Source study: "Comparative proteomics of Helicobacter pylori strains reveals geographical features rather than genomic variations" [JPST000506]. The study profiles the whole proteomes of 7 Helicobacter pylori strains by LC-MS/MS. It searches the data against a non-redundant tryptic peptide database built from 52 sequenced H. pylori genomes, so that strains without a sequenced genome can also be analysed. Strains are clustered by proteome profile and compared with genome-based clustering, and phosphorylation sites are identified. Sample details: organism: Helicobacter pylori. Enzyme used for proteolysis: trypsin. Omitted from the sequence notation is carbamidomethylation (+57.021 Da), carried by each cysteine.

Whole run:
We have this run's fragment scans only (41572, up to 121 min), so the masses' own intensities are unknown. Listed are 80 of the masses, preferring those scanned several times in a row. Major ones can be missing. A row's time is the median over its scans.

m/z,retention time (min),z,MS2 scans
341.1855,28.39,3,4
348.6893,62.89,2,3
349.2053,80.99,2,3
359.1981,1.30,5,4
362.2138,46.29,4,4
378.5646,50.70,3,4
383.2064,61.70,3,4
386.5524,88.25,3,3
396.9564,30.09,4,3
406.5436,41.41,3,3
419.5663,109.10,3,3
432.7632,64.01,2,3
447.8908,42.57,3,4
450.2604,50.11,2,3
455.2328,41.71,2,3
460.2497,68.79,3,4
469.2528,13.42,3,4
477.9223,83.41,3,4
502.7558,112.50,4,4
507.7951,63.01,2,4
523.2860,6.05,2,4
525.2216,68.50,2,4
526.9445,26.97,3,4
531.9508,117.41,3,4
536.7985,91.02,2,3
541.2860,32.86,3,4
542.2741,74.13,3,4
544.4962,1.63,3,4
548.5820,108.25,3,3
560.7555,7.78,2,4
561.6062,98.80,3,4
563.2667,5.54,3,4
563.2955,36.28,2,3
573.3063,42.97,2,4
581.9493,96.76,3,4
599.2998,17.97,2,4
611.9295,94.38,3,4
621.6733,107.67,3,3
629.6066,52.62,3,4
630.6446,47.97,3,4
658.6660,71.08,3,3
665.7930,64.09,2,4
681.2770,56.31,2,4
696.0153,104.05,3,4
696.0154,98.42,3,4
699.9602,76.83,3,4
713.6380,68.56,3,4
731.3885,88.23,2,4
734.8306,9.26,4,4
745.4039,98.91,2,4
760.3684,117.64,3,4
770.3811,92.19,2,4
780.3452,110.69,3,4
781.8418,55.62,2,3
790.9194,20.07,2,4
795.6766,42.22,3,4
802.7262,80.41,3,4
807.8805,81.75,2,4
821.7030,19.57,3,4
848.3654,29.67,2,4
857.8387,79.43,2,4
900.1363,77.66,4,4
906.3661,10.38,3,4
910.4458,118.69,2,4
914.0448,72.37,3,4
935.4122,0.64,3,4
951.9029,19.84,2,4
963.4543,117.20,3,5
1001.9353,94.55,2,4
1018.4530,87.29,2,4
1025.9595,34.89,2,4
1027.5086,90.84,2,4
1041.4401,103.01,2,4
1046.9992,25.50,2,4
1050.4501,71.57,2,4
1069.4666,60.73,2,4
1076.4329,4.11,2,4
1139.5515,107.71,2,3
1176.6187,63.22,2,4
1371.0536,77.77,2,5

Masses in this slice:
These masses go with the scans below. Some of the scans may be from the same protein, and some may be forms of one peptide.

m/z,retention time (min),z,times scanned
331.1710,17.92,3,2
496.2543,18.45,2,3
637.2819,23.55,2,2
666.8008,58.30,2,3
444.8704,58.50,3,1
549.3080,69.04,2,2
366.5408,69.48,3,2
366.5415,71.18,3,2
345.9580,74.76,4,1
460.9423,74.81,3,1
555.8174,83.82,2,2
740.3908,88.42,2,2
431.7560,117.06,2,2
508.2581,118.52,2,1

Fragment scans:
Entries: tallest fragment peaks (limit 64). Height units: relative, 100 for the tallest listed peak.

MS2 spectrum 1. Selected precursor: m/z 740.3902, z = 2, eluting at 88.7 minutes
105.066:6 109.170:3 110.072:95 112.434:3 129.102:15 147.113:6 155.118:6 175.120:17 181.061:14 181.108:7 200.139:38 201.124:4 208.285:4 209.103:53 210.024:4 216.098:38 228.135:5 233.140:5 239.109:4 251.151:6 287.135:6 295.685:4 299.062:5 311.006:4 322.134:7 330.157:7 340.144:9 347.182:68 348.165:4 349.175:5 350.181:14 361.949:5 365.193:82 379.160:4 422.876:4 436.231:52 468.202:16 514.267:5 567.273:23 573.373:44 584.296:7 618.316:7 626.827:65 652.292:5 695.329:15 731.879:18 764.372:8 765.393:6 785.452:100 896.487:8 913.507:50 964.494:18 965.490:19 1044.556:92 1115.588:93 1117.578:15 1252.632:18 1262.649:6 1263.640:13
ID: NIHAMQPDAIITR [99%]
From: Aspartate carbamoyltransferase (pyrB, A0ABD7CBD4)
Interpreted peaks: y7 = 785.45 | imm. H = 110.07 | y10 = 1115.59 | y9 = 1044.56 | b3 = 365.19 | b3-H2O = 347.18 | y11^2 = 626.83 | int. HA = 209.10 | b4 = 436.23 | y8 = 913.51 | y5 = 573.37 | a2 = 200.14 | b5 = 567.27 | y11 = 1252.63 | parent-NH3^2 = 731.88 | y1 = 175.12 | int. HAMQ = 468.20 | b6 = 695.33 | int. HAM = 340.14 | y8-NH3 = 896.49 | int. HA-CO = 181.11 | y11-NH3^2 = 618.32 | int. IH = 251.15 | b2 = 228.14 | y9-NH3^2 = 514.27 | b6^2 = 348.17

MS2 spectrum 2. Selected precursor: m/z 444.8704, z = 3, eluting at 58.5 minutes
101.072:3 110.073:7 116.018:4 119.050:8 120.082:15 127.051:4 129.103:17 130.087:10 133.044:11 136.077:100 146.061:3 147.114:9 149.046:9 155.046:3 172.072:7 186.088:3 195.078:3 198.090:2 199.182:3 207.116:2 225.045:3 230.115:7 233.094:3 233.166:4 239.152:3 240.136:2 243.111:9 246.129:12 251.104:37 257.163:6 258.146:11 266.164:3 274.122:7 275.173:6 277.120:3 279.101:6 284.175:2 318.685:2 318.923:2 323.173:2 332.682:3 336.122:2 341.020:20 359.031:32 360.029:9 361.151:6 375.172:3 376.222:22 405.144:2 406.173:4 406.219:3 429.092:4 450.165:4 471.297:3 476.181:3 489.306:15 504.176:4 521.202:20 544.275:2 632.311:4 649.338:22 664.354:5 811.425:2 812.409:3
ID: DYGNAYCITQK [90%]
From: Aspartate carbamoyltransferase (pyrB, A0ABD7CBD4)
Interpreted peaks: imm. Y = 136.08 | a2 = 251.10 | y3 = 376.22 | y5 = 649.34 | b5 = 521.20 | y1-H2O = 129.10 | y4 = 489.31 | int. CI-CO = 246.13 | imm. C(cam) = 133.04 | y2-NH3 = 258.15 | y1-NH3 = 130.09 | y1 = 147.11 | int. GNA = 243.11 | int. TQ = 230.12 | int. GN = 172.07 | int. CI = 274.12 | y2 = 275.17 | b2 = 279.10 | y2-H2O = 257.16 | b4 = 450.17 | b5-NH3 = 504.18 | y5-NH3 = 632.31 | int. YGNA = 406.17 | int. CIT = 375.17 | imm. Q = 101.07 | int. NA = 186.09 | y6 = 812.41 | y4-H2O = 471.30 | b3 = 336.12

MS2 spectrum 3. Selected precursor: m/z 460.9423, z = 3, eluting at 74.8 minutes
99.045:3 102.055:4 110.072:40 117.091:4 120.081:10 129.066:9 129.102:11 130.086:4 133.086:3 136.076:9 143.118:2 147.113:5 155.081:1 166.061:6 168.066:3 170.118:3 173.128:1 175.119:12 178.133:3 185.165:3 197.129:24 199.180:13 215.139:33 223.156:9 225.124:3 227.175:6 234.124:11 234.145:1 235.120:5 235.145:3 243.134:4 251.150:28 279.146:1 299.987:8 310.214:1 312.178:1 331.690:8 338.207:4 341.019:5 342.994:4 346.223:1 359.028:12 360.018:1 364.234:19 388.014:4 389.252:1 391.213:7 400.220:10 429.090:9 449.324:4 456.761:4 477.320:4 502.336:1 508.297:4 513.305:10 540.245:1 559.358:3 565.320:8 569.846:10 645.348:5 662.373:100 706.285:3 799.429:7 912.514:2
ID: EIIILHPGPVHR [99%]
From: Aspartate carbamoyltransferase (pyrB, A0ABD7CBD4)
Interpreted peaks: y6 = 662.37 | imm. H = 110.07 | a2 = 215.14 | int. LH = 251.15 | int. PV = 197.13 | int. ILH = 364.23 | int. II-CO = 199.18 | y1 = 175.12 | y9^2 = 513.31 | y7^2 = 400.22 | y10^2 = 569.85 | int. LH-CO = 223.16 | y6^2 = 331.69 | y5 = 565.32 | y7 = 799.43 | int. II = 227.18 | y6-NH3 = 645.35 | int. HP = 235.12 | y8^2 = 456.76 | b3-H2O = 338.21 | b2 = 243.13 | int. IILH = 477.32 | a1 = 102.06 | y4 = 508.30 | b2-H2O = 225.12 | y8 = 912.51 | y2 = 312.18 | int. PG = 155.08

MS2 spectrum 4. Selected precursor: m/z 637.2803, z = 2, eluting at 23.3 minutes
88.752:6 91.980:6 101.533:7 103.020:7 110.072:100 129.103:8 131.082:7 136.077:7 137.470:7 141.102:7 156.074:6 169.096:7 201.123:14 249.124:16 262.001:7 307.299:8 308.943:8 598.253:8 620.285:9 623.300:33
ID: unknown

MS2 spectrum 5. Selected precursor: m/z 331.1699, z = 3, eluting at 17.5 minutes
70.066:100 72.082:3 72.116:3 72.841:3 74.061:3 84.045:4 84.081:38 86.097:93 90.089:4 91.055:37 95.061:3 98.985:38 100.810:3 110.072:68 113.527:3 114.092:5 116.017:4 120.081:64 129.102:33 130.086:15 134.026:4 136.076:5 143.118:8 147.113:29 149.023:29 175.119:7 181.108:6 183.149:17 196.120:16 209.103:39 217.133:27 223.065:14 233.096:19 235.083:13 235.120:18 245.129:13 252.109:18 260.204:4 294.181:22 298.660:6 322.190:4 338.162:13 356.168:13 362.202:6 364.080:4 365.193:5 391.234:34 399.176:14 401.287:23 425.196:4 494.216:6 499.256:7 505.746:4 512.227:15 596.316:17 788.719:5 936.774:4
ID: HAFSSAPFK [80%]
From: Aspartate carbamoyltransferase (pyrB, A0ABD7CBD4), if the peptide is right
Interpreted peaks: imm. P = 70.07 | imm. H = 110.07 | imm. F = 120.08 | b2 = 209.10 | imm. K-NH3 = 84.08 | y3 = 391.23 | y1-H2O = 129.10 | y1 = 147.11 | int. PF-CO = 217.13 | y2 = 294.18 | y3^2 = 196.12 | b5-H2O = 512.23 | y1-NH3 = 130.09 | b3-H2O = 338.16 | int. PF = 245.13 | b3 = 356.17 | a2 = 181.11 | b4-H2O = 425.20 | y1^2 = 74.06

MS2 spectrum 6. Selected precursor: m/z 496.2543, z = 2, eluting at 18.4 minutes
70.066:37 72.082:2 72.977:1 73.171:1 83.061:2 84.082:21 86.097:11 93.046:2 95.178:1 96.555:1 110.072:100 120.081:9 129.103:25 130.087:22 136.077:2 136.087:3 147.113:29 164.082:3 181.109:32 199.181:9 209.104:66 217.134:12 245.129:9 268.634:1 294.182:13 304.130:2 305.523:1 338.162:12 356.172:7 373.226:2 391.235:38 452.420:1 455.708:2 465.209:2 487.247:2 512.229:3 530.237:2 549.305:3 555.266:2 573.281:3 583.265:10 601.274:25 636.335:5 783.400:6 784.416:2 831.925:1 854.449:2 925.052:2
ID: HAFSSAPFK [99%]
From: Aspartate carbamoyltransferase (pyrB, A0ABD7CBD4)
Interpreted peaks: imm. H = 110.07 | b2 = 209.10 | y3 = 391.24 | imm. P = 70.07 | a2 = 181.11 | y1 = 147.11 | b6 = 601.27 | y1-H2O = 129.10 | y1-NH3 = 130.09 | imm. K-NH3 = 84.08 | y2 = 294.18 | int. PF-CO = 217.13 | b3-H2O = 338.16 | b6-H2O = 583.27 | imm. F = 120.08 | int. PF = 245.13 | b3 = 356.17 | y7 = 783.40 | y6 = 636.34 | b5-H2O = 512.23 | a6 = 573.28 | y5 = 549.31 | b5 = 530.24 | parent-H2O^2 = 487.25 | y8 = 854.45 | y3-H2O = 373.23

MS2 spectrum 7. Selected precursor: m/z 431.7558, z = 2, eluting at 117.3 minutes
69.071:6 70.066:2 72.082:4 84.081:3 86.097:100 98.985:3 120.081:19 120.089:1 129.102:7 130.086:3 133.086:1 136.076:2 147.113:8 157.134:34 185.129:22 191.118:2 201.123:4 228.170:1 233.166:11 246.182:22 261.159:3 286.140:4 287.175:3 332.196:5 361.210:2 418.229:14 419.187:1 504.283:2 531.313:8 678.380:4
ID: IAFIGDVK [99%]
From: Aspartate carbamoyltransferase (pyrB, A0ABD7CBD4)
Interpreted peaks: imm. L/I = 86.10 | a2 = 157.13 | y2 = 246.18 | b2 = 185.13 | imm. F = 120.08 | y4 = 418.23 | int. FI-CO = 233.17 | y1 = 147.11 | y5 = 531.31 | y1-H2O = 129.10 | b3 = 332.20 | y6 = 678.38 | int. IGD = 286.14 | imm. V = 72.08 | int. FI = 261.16 | imm. K-NH3 = 84.08 | y1-NH3 = 130.09 | y3 = 361.21 | y2-H2O = 228.17

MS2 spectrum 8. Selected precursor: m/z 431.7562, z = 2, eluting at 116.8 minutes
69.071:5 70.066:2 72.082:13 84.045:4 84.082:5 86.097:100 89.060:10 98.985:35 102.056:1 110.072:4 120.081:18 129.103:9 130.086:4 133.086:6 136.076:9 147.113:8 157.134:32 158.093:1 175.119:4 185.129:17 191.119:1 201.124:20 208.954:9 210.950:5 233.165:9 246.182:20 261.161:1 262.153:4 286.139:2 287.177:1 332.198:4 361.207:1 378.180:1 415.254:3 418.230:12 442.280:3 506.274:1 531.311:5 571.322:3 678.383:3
Same precursor as scan 7. Shared peaks include scan 7's b2, b3, y1, y2, y3, y4, y5 and y6.
ID: IAFIGDVK [99%]
From: Aspartate carbamoyltransferase (pyrB, A0ABD7CBD4)
Interpreted peaks: imm. L/I = 86.10 | a2 = 157.13 | y2 = 246.18 | imm. F = 120.08 | b2 = 185.13 | imm. V = 72.08 | y4 = 418.23 | int. FI-CO = 233.17 | y1-H2O = 129.10 | y1 = 147.11 | y5 = 531.31 | imm. K-NH3 = 84.08 | b3 = 332.20 | y1-NH3 = 130.09 | y6 = 678.38 | int. IGD = 286.14 | y3 = 361.21 | int. FI = 261.16

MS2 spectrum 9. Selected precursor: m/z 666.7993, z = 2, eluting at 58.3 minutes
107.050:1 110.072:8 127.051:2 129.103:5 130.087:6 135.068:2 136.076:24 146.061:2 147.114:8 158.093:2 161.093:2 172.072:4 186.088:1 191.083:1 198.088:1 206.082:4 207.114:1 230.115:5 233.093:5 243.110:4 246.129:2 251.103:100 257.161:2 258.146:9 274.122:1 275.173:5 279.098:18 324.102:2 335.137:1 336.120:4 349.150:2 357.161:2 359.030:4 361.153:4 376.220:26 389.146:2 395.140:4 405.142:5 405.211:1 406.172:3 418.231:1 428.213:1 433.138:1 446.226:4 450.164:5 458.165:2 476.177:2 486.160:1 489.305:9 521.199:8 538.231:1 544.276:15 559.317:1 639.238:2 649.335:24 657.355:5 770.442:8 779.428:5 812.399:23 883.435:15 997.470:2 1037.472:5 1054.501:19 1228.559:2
The same neutral mass as scan 2, in a different charge state and at about the same time. Shared peaks include that scan's b4, b5, y1, y2, y3, y4, y5 and y6.
ID: DYGNAYCITQK [99%]
From: Aspartate carbamoyltransferase (pyrB, A0ABD7CBD4)
Interpreted peaks: a2 = 251.10 | y3 = 376.22 | y5 = 649.34 | imm. Y = 136.08 | y6 = 812.40 | y9 = 1054.50 | b2 = 279.10 | y7 = 883.44 | y4 = 489.31 | y2-NH3 = 258.15 | y1 = 147.11 | b5 = 521.20 | y1-NH3 = 130.09 | y1-H2O = 129.10 | y2 = 275.17 | int. TQ = 230.12 | b4 = 450.16 | y9-NH3 = 1037.47 | int. GNA = 243.11 | b3 = 336.12 | int. GN = 172.07 | int. AYC = 395.14 | int. YGNA = 406.17 | int. YC = 324.10 | y8 = 997.47 | y2-H2O = 257.16 | int. CI-CO = 246.13 | int. NAY = 349.15 | int. NA-CO = 158.09 | int. NA = 186.09 | int. YGN = 335.14 | int. CI = 274.12 | b4-NH3 = 433.14 | int. YCIT = 538.23

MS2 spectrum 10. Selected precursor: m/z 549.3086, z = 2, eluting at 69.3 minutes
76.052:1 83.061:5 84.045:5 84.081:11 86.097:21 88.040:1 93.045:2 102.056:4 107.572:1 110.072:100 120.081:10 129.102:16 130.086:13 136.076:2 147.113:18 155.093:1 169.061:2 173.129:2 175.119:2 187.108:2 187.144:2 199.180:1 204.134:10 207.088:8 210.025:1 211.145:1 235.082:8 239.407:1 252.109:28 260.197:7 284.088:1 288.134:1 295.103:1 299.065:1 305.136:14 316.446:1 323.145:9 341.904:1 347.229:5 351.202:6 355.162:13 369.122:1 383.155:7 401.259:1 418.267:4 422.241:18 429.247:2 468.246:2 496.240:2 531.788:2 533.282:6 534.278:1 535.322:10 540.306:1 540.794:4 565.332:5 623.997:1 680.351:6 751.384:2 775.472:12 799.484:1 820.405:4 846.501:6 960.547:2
ID: HNAPIFASLK [99%]
From: Aspartate carbamoyltransferase (pyrB, A0ABD7CBD4)
Interpreted peaks: imm. H = 110.07 | b2 = 252.11 | imm. L/I = 86.10 | y1 = 147.11 | y1-H2O = 129.10 | b3-H2O = 305.14 | y1-NH3 = 130.09 | y7 = 775.47 | imm. K-NH3 = 84.08 | imm. F = 120.08 | b3 = 323.15 | b2-NH3 = 235.08 | y2 = 260.20 | y8 = 846.50 | b6 = 680.35 | b5 = 533.28 | y3 = 347.23 | y5 = 565.33 | parent-NH3^2 = 540.79 | y4 = 418.27 | b8-H2O = 820.41 | b7 = 751.38 | y9 = 960.55 | int. APIF = 429.25 | int. PI = 211.15 | parent-H2O^2 = 540.31

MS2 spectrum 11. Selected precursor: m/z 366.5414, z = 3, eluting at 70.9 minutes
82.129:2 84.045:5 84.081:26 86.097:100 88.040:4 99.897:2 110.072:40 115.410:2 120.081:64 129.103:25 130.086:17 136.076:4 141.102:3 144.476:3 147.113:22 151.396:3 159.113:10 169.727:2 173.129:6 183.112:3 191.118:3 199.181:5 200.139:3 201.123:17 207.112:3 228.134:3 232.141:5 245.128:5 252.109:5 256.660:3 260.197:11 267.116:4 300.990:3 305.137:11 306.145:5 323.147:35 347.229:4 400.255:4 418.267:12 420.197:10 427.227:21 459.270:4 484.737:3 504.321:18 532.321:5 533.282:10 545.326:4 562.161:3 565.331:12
The same neutral mass as scan 10, at another charge, but 2 min later. Shared peaks include that scan's b2, b3, b5, y1, y2, y3, y4 and y5.
ID: HNAPIFASLK [99%]
From: Aspartate carbamoyltransferase (pyrB, A0ABD7CBD4)
Interpreted peaks: imm. L/I = 86.10 | imm. F = 120.08 | imm. H = 110.07 | b3 = 323.15 | imm. K-NH3 = 84.08 | y1-H2O = 129.10 | y1 = 147.11 | y4-NH3^2 = 201.12 | y1-NH3 = 130.09 | y5 = 565.33 | y4 = 418.27 | b3-H2O = 305.14 | y2 = 260.20 | b4 = 420.20 | b5 = 533.28 | int. FAS = 306.15 | b2 = 252.11 | y3 = 347.23 | y4-H2O = 400.26

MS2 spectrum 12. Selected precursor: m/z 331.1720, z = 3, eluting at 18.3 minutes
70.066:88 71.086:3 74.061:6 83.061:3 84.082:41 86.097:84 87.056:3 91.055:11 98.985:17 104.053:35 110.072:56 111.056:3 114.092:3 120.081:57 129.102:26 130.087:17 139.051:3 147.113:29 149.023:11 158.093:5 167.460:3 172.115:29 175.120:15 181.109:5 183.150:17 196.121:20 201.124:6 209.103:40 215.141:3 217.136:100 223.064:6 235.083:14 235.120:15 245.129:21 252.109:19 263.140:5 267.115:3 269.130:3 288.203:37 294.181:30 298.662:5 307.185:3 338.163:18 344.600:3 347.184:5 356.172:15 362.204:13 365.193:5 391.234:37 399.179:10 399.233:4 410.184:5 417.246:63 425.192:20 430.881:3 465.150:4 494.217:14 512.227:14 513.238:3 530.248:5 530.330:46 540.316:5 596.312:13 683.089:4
Same neutral mass as scan 6, in a different charge state and at about the same time. The peaks in common include that scan's b2, b3, y1, y2 and y3.
ID: HAFSSAPFK [95%]
From: Aspartate carbamoyltransferase (pyrB, A0ABD7CBD4)
Interpreted peaks: imm. P = 70.07 | imm. F = 120.08 | imm. H = 110.07 | imm. K-NH3 = 84.08 | b2 = 209.10 | y3 = 391.23 | y2 = 294.18 | y1 = 147.11 | y1-H2O = 129.10 | y3^2 = 196.12 | b4-H2O = 425.19 | b3-H2O = 338.16 | y1-NH3 = 130.09 | b3 = 356.17 | b5-H2O = 512.23 | y1^2 = 74.06 | a2 = 181.11

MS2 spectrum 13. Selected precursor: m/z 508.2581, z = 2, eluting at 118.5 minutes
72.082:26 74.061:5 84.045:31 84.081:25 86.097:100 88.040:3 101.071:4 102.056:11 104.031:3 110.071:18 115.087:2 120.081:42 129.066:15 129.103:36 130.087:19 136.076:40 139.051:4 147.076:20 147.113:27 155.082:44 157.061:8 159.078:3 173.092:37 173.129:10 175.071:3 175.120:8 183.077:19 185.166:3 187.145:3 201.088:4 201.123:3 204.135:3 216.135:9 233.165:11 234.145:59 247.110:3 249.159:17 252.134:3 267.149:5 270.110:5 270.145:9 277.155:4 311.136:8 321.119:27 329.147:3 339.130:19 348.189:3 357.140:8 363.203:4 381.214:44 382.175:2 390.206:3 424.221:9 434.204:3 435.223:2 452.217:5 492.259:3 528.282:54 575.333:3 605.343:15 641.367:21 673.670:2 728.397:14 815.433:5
ID: EASSLFFSK [99%]
From: DNA repair protein RadA (radA, P56148)
Interpreted peaks: imm. L/I = 86.10 | y2 = 234.15 | y4 = 528.28 | y3 = 381.21 | imm. F = 120.08 | a2 = 173.09 | y1-H2O = 129.10 | imm. E-H2O = 84.05 | y1 = 147.11 | imm. K-NH3 = 84.08 | y5 = 641.37 | int. SS-CO = 147.08 | y1-NH3 = 130.09 | b2-H2O = 183.08 | y6 = 728.40 | a1 = 102.06 | int. SL-CO = 173.13 | y2-H2O = 216.14 | int. SS-H2O = 157.06 | b4-H2O = 357.14 | b3-H2O = 270.11 | y7 = 815.43 | y3-H2O = 363.20 | b2 = 201.09 | int. SL = 201.12 | int. SS = 175.07 | int. AS = 159.08 | int. SLF = 348.19 | y8-NH3^2 = 435.22 | int. FFS = 382.18

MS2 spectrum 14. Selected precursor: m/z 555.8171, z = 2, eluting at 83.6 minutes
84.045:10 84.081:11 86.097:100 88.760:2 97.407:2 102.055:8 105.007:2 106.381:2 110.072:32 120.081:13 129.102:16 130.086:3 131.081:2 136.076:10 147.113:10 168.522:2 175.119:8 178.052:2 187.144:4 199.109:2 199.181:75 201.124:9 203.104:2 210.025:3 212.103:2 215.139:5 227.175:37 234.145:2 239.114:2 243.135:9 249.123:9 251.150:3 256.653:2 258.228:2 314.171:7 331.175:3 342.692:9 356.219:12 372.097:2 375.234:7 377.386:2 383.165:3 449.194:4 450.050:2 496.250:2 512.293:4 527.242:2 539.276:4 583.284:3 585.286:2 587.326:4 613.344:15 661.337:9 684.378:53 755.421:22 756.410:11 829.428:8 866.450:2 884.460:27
ID: ILEAPNLNAR [99%]
From: DNA repair protein RadA (radA, P56148)
Interpreted peaks: imm. L/I = 86.10 | a2 = 199.18 | y6 = 684.38 | b2 = 227.18 | y8 = 884.46 | y7 = 755.42 | b3 = 356.22 | imm. E-H2O = 84.05 | int. LE = 243.14 | y6^2 = 342.69 | y1 = 175.12 | imm. E = 102.06 | int. LEA = 314.17 | int. LE-CO = 215.14 | y5 = 587.33 | int. PN = 212.10 | y8-H2O = 866.45
Apparently also in the isolation window: SGTHLSPEEITHSIR/3 at m/z 555.28, with y3 = 375.23 | b4 = 383.17 | b5 = 496.25 | y4 = 512.29 | b6 = 583.28 | y5 = 613.34

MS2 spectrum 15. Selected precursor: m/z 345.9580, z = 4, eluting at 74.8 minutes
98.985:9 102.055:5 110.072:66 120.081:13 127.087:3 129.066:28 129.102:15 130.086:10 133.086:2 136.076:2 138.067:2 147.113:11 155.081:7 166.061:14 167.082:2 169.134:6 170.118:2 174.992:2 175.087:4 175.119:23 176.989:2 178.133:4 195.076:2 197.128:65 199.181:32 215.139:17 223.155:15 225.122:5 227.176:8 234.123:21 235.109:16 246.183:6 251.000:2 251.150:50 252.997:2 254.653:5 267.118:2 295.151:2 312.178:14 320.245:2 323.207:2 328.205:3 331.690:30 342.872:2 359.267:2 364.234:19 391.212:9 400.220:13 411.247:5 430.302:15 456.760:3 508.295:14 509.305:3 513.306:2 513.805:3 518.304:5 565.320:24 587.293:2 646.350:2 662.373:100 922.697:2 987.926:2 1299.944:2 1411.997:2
The same neutral mass as scan 3, in a different charge state and at about the same time. The peaks in common include that scan's y2, y4, y5, y6, y6^2, y7^2, y8^2 and y9^2.
ID: EIIILHPGPVHR [99%]
From: Aspartate carbamoyltransferase (pyrB, A0ABD7CBD4)
Interpreted peaks: y6 = 662.37 | imm. H = 110.07 | int. PV = 197.13 | int. LH = 251.15 | int. II-CO = 199.18 | y6^2 = 331.69 | y5 = 565.32 | y1 = 175.12 | int. ILH = 364.23 | a2 = 215.14 | int. LH-CO = 223.16 | y4 = 508.30 | y2 = 312.18 | y7^2 = 400.22 | int. II = 227.18 | int. PG = 155.08 | int. PV-CO = 169.13 | y4^2 = 254.65 | y3 = 411.25 | b2-H2O = 225.12 | a1 = 102.06 | y8^2 = 456.76 | int. PG-CO = 127.09 | y9^2+i = 513.81 | y9^2 = 513.31 | y2-NH3 = 295.15

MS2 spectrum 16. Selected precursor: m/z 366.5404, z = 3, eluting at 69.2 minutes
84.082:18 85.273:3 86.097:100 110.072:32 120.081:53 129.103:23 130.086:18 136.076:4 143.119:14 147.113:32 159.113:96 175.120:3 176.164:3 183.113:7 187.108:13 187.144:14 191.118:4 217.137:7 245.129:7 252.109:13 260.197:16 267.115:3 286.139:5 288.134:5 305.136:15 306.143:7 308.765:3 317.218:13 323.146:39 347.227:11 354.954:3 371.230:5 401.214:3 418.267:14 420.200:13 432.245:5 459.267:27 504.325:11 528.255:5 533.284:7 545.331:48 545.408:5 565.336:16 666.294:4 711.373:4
The same precursor as scan 11, but 2 min earlier. Shared peaks include scan 11's b3, b4, b5, y1, y2, y3, y4 and y5.
ID: HNAPIFASLK [99%]
From: Aspartate carbamoyltransferase (pyrB, A0ABD7CBD4)
Interpreted peaks: imm. L/I = 86.10 | imm. F = 120.08 | b3 = 323.15 | imm. H = 110.07 | y1 = 147.11 | y1-H2O = 129.10 | imm. K-NH3 = 84.08 | y1-NH3 = 130.09 | y2 = 260.20 | y5 = 565.34 | b3-H2O = 305.14 | y4 = 418.27 | b2 = 252.11 | b4 = 420.20 | y3 = 347.23 | b5 = 533.28 | int. FAS = 306.14 | int. FAS-H2O = 288.13

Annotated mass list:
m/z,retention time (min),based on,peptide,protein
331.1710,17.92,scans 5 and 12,HAFSSAPFK,pyrB
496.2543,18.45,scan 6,HAFSSAPFK,pyrB
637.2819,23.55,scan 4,unassigned,-
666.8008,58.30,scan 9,DYGNAYCITQK,pyrB
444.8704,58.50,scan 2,DYGNAYCITQK,pyrB
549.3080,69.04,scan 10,HNAPIFASLK,pyrB
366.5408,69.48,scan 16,HNAPIFASLK,pyrB
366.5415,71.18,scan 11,HNAPIFASLK,pyrB
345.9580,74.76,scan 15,EIIILHPGPVHR,pyrB
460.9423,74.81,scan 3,EIIILHPGPVHR,pyrB
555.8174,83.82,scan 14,ILEAPNLNAR,radA
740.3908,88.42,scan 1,NIHAMQPDAIITR,pyrB
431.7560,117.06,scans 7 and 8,IAFIGDVK,pyrB
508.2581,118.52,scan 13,EASSLFFSK,radA

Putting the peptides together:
- Scans 1, 2, 3, 6, 7, 8, 9, 10, 11, 12, 15 and 16: 6 peptides of Aspartate carbamoyltransferase (pyrB, A0ABD7CBD4). These scans cover residues 97-118, 163-170, 229-249 and 259-270 of its 307 residues. Scan 5 may belong here too.
- Scans 13 and 14: 2 peptides of DNA repair protein RadA (radA, P56148). These scans cover residues 277-285 and 400-409 of its 448 residues.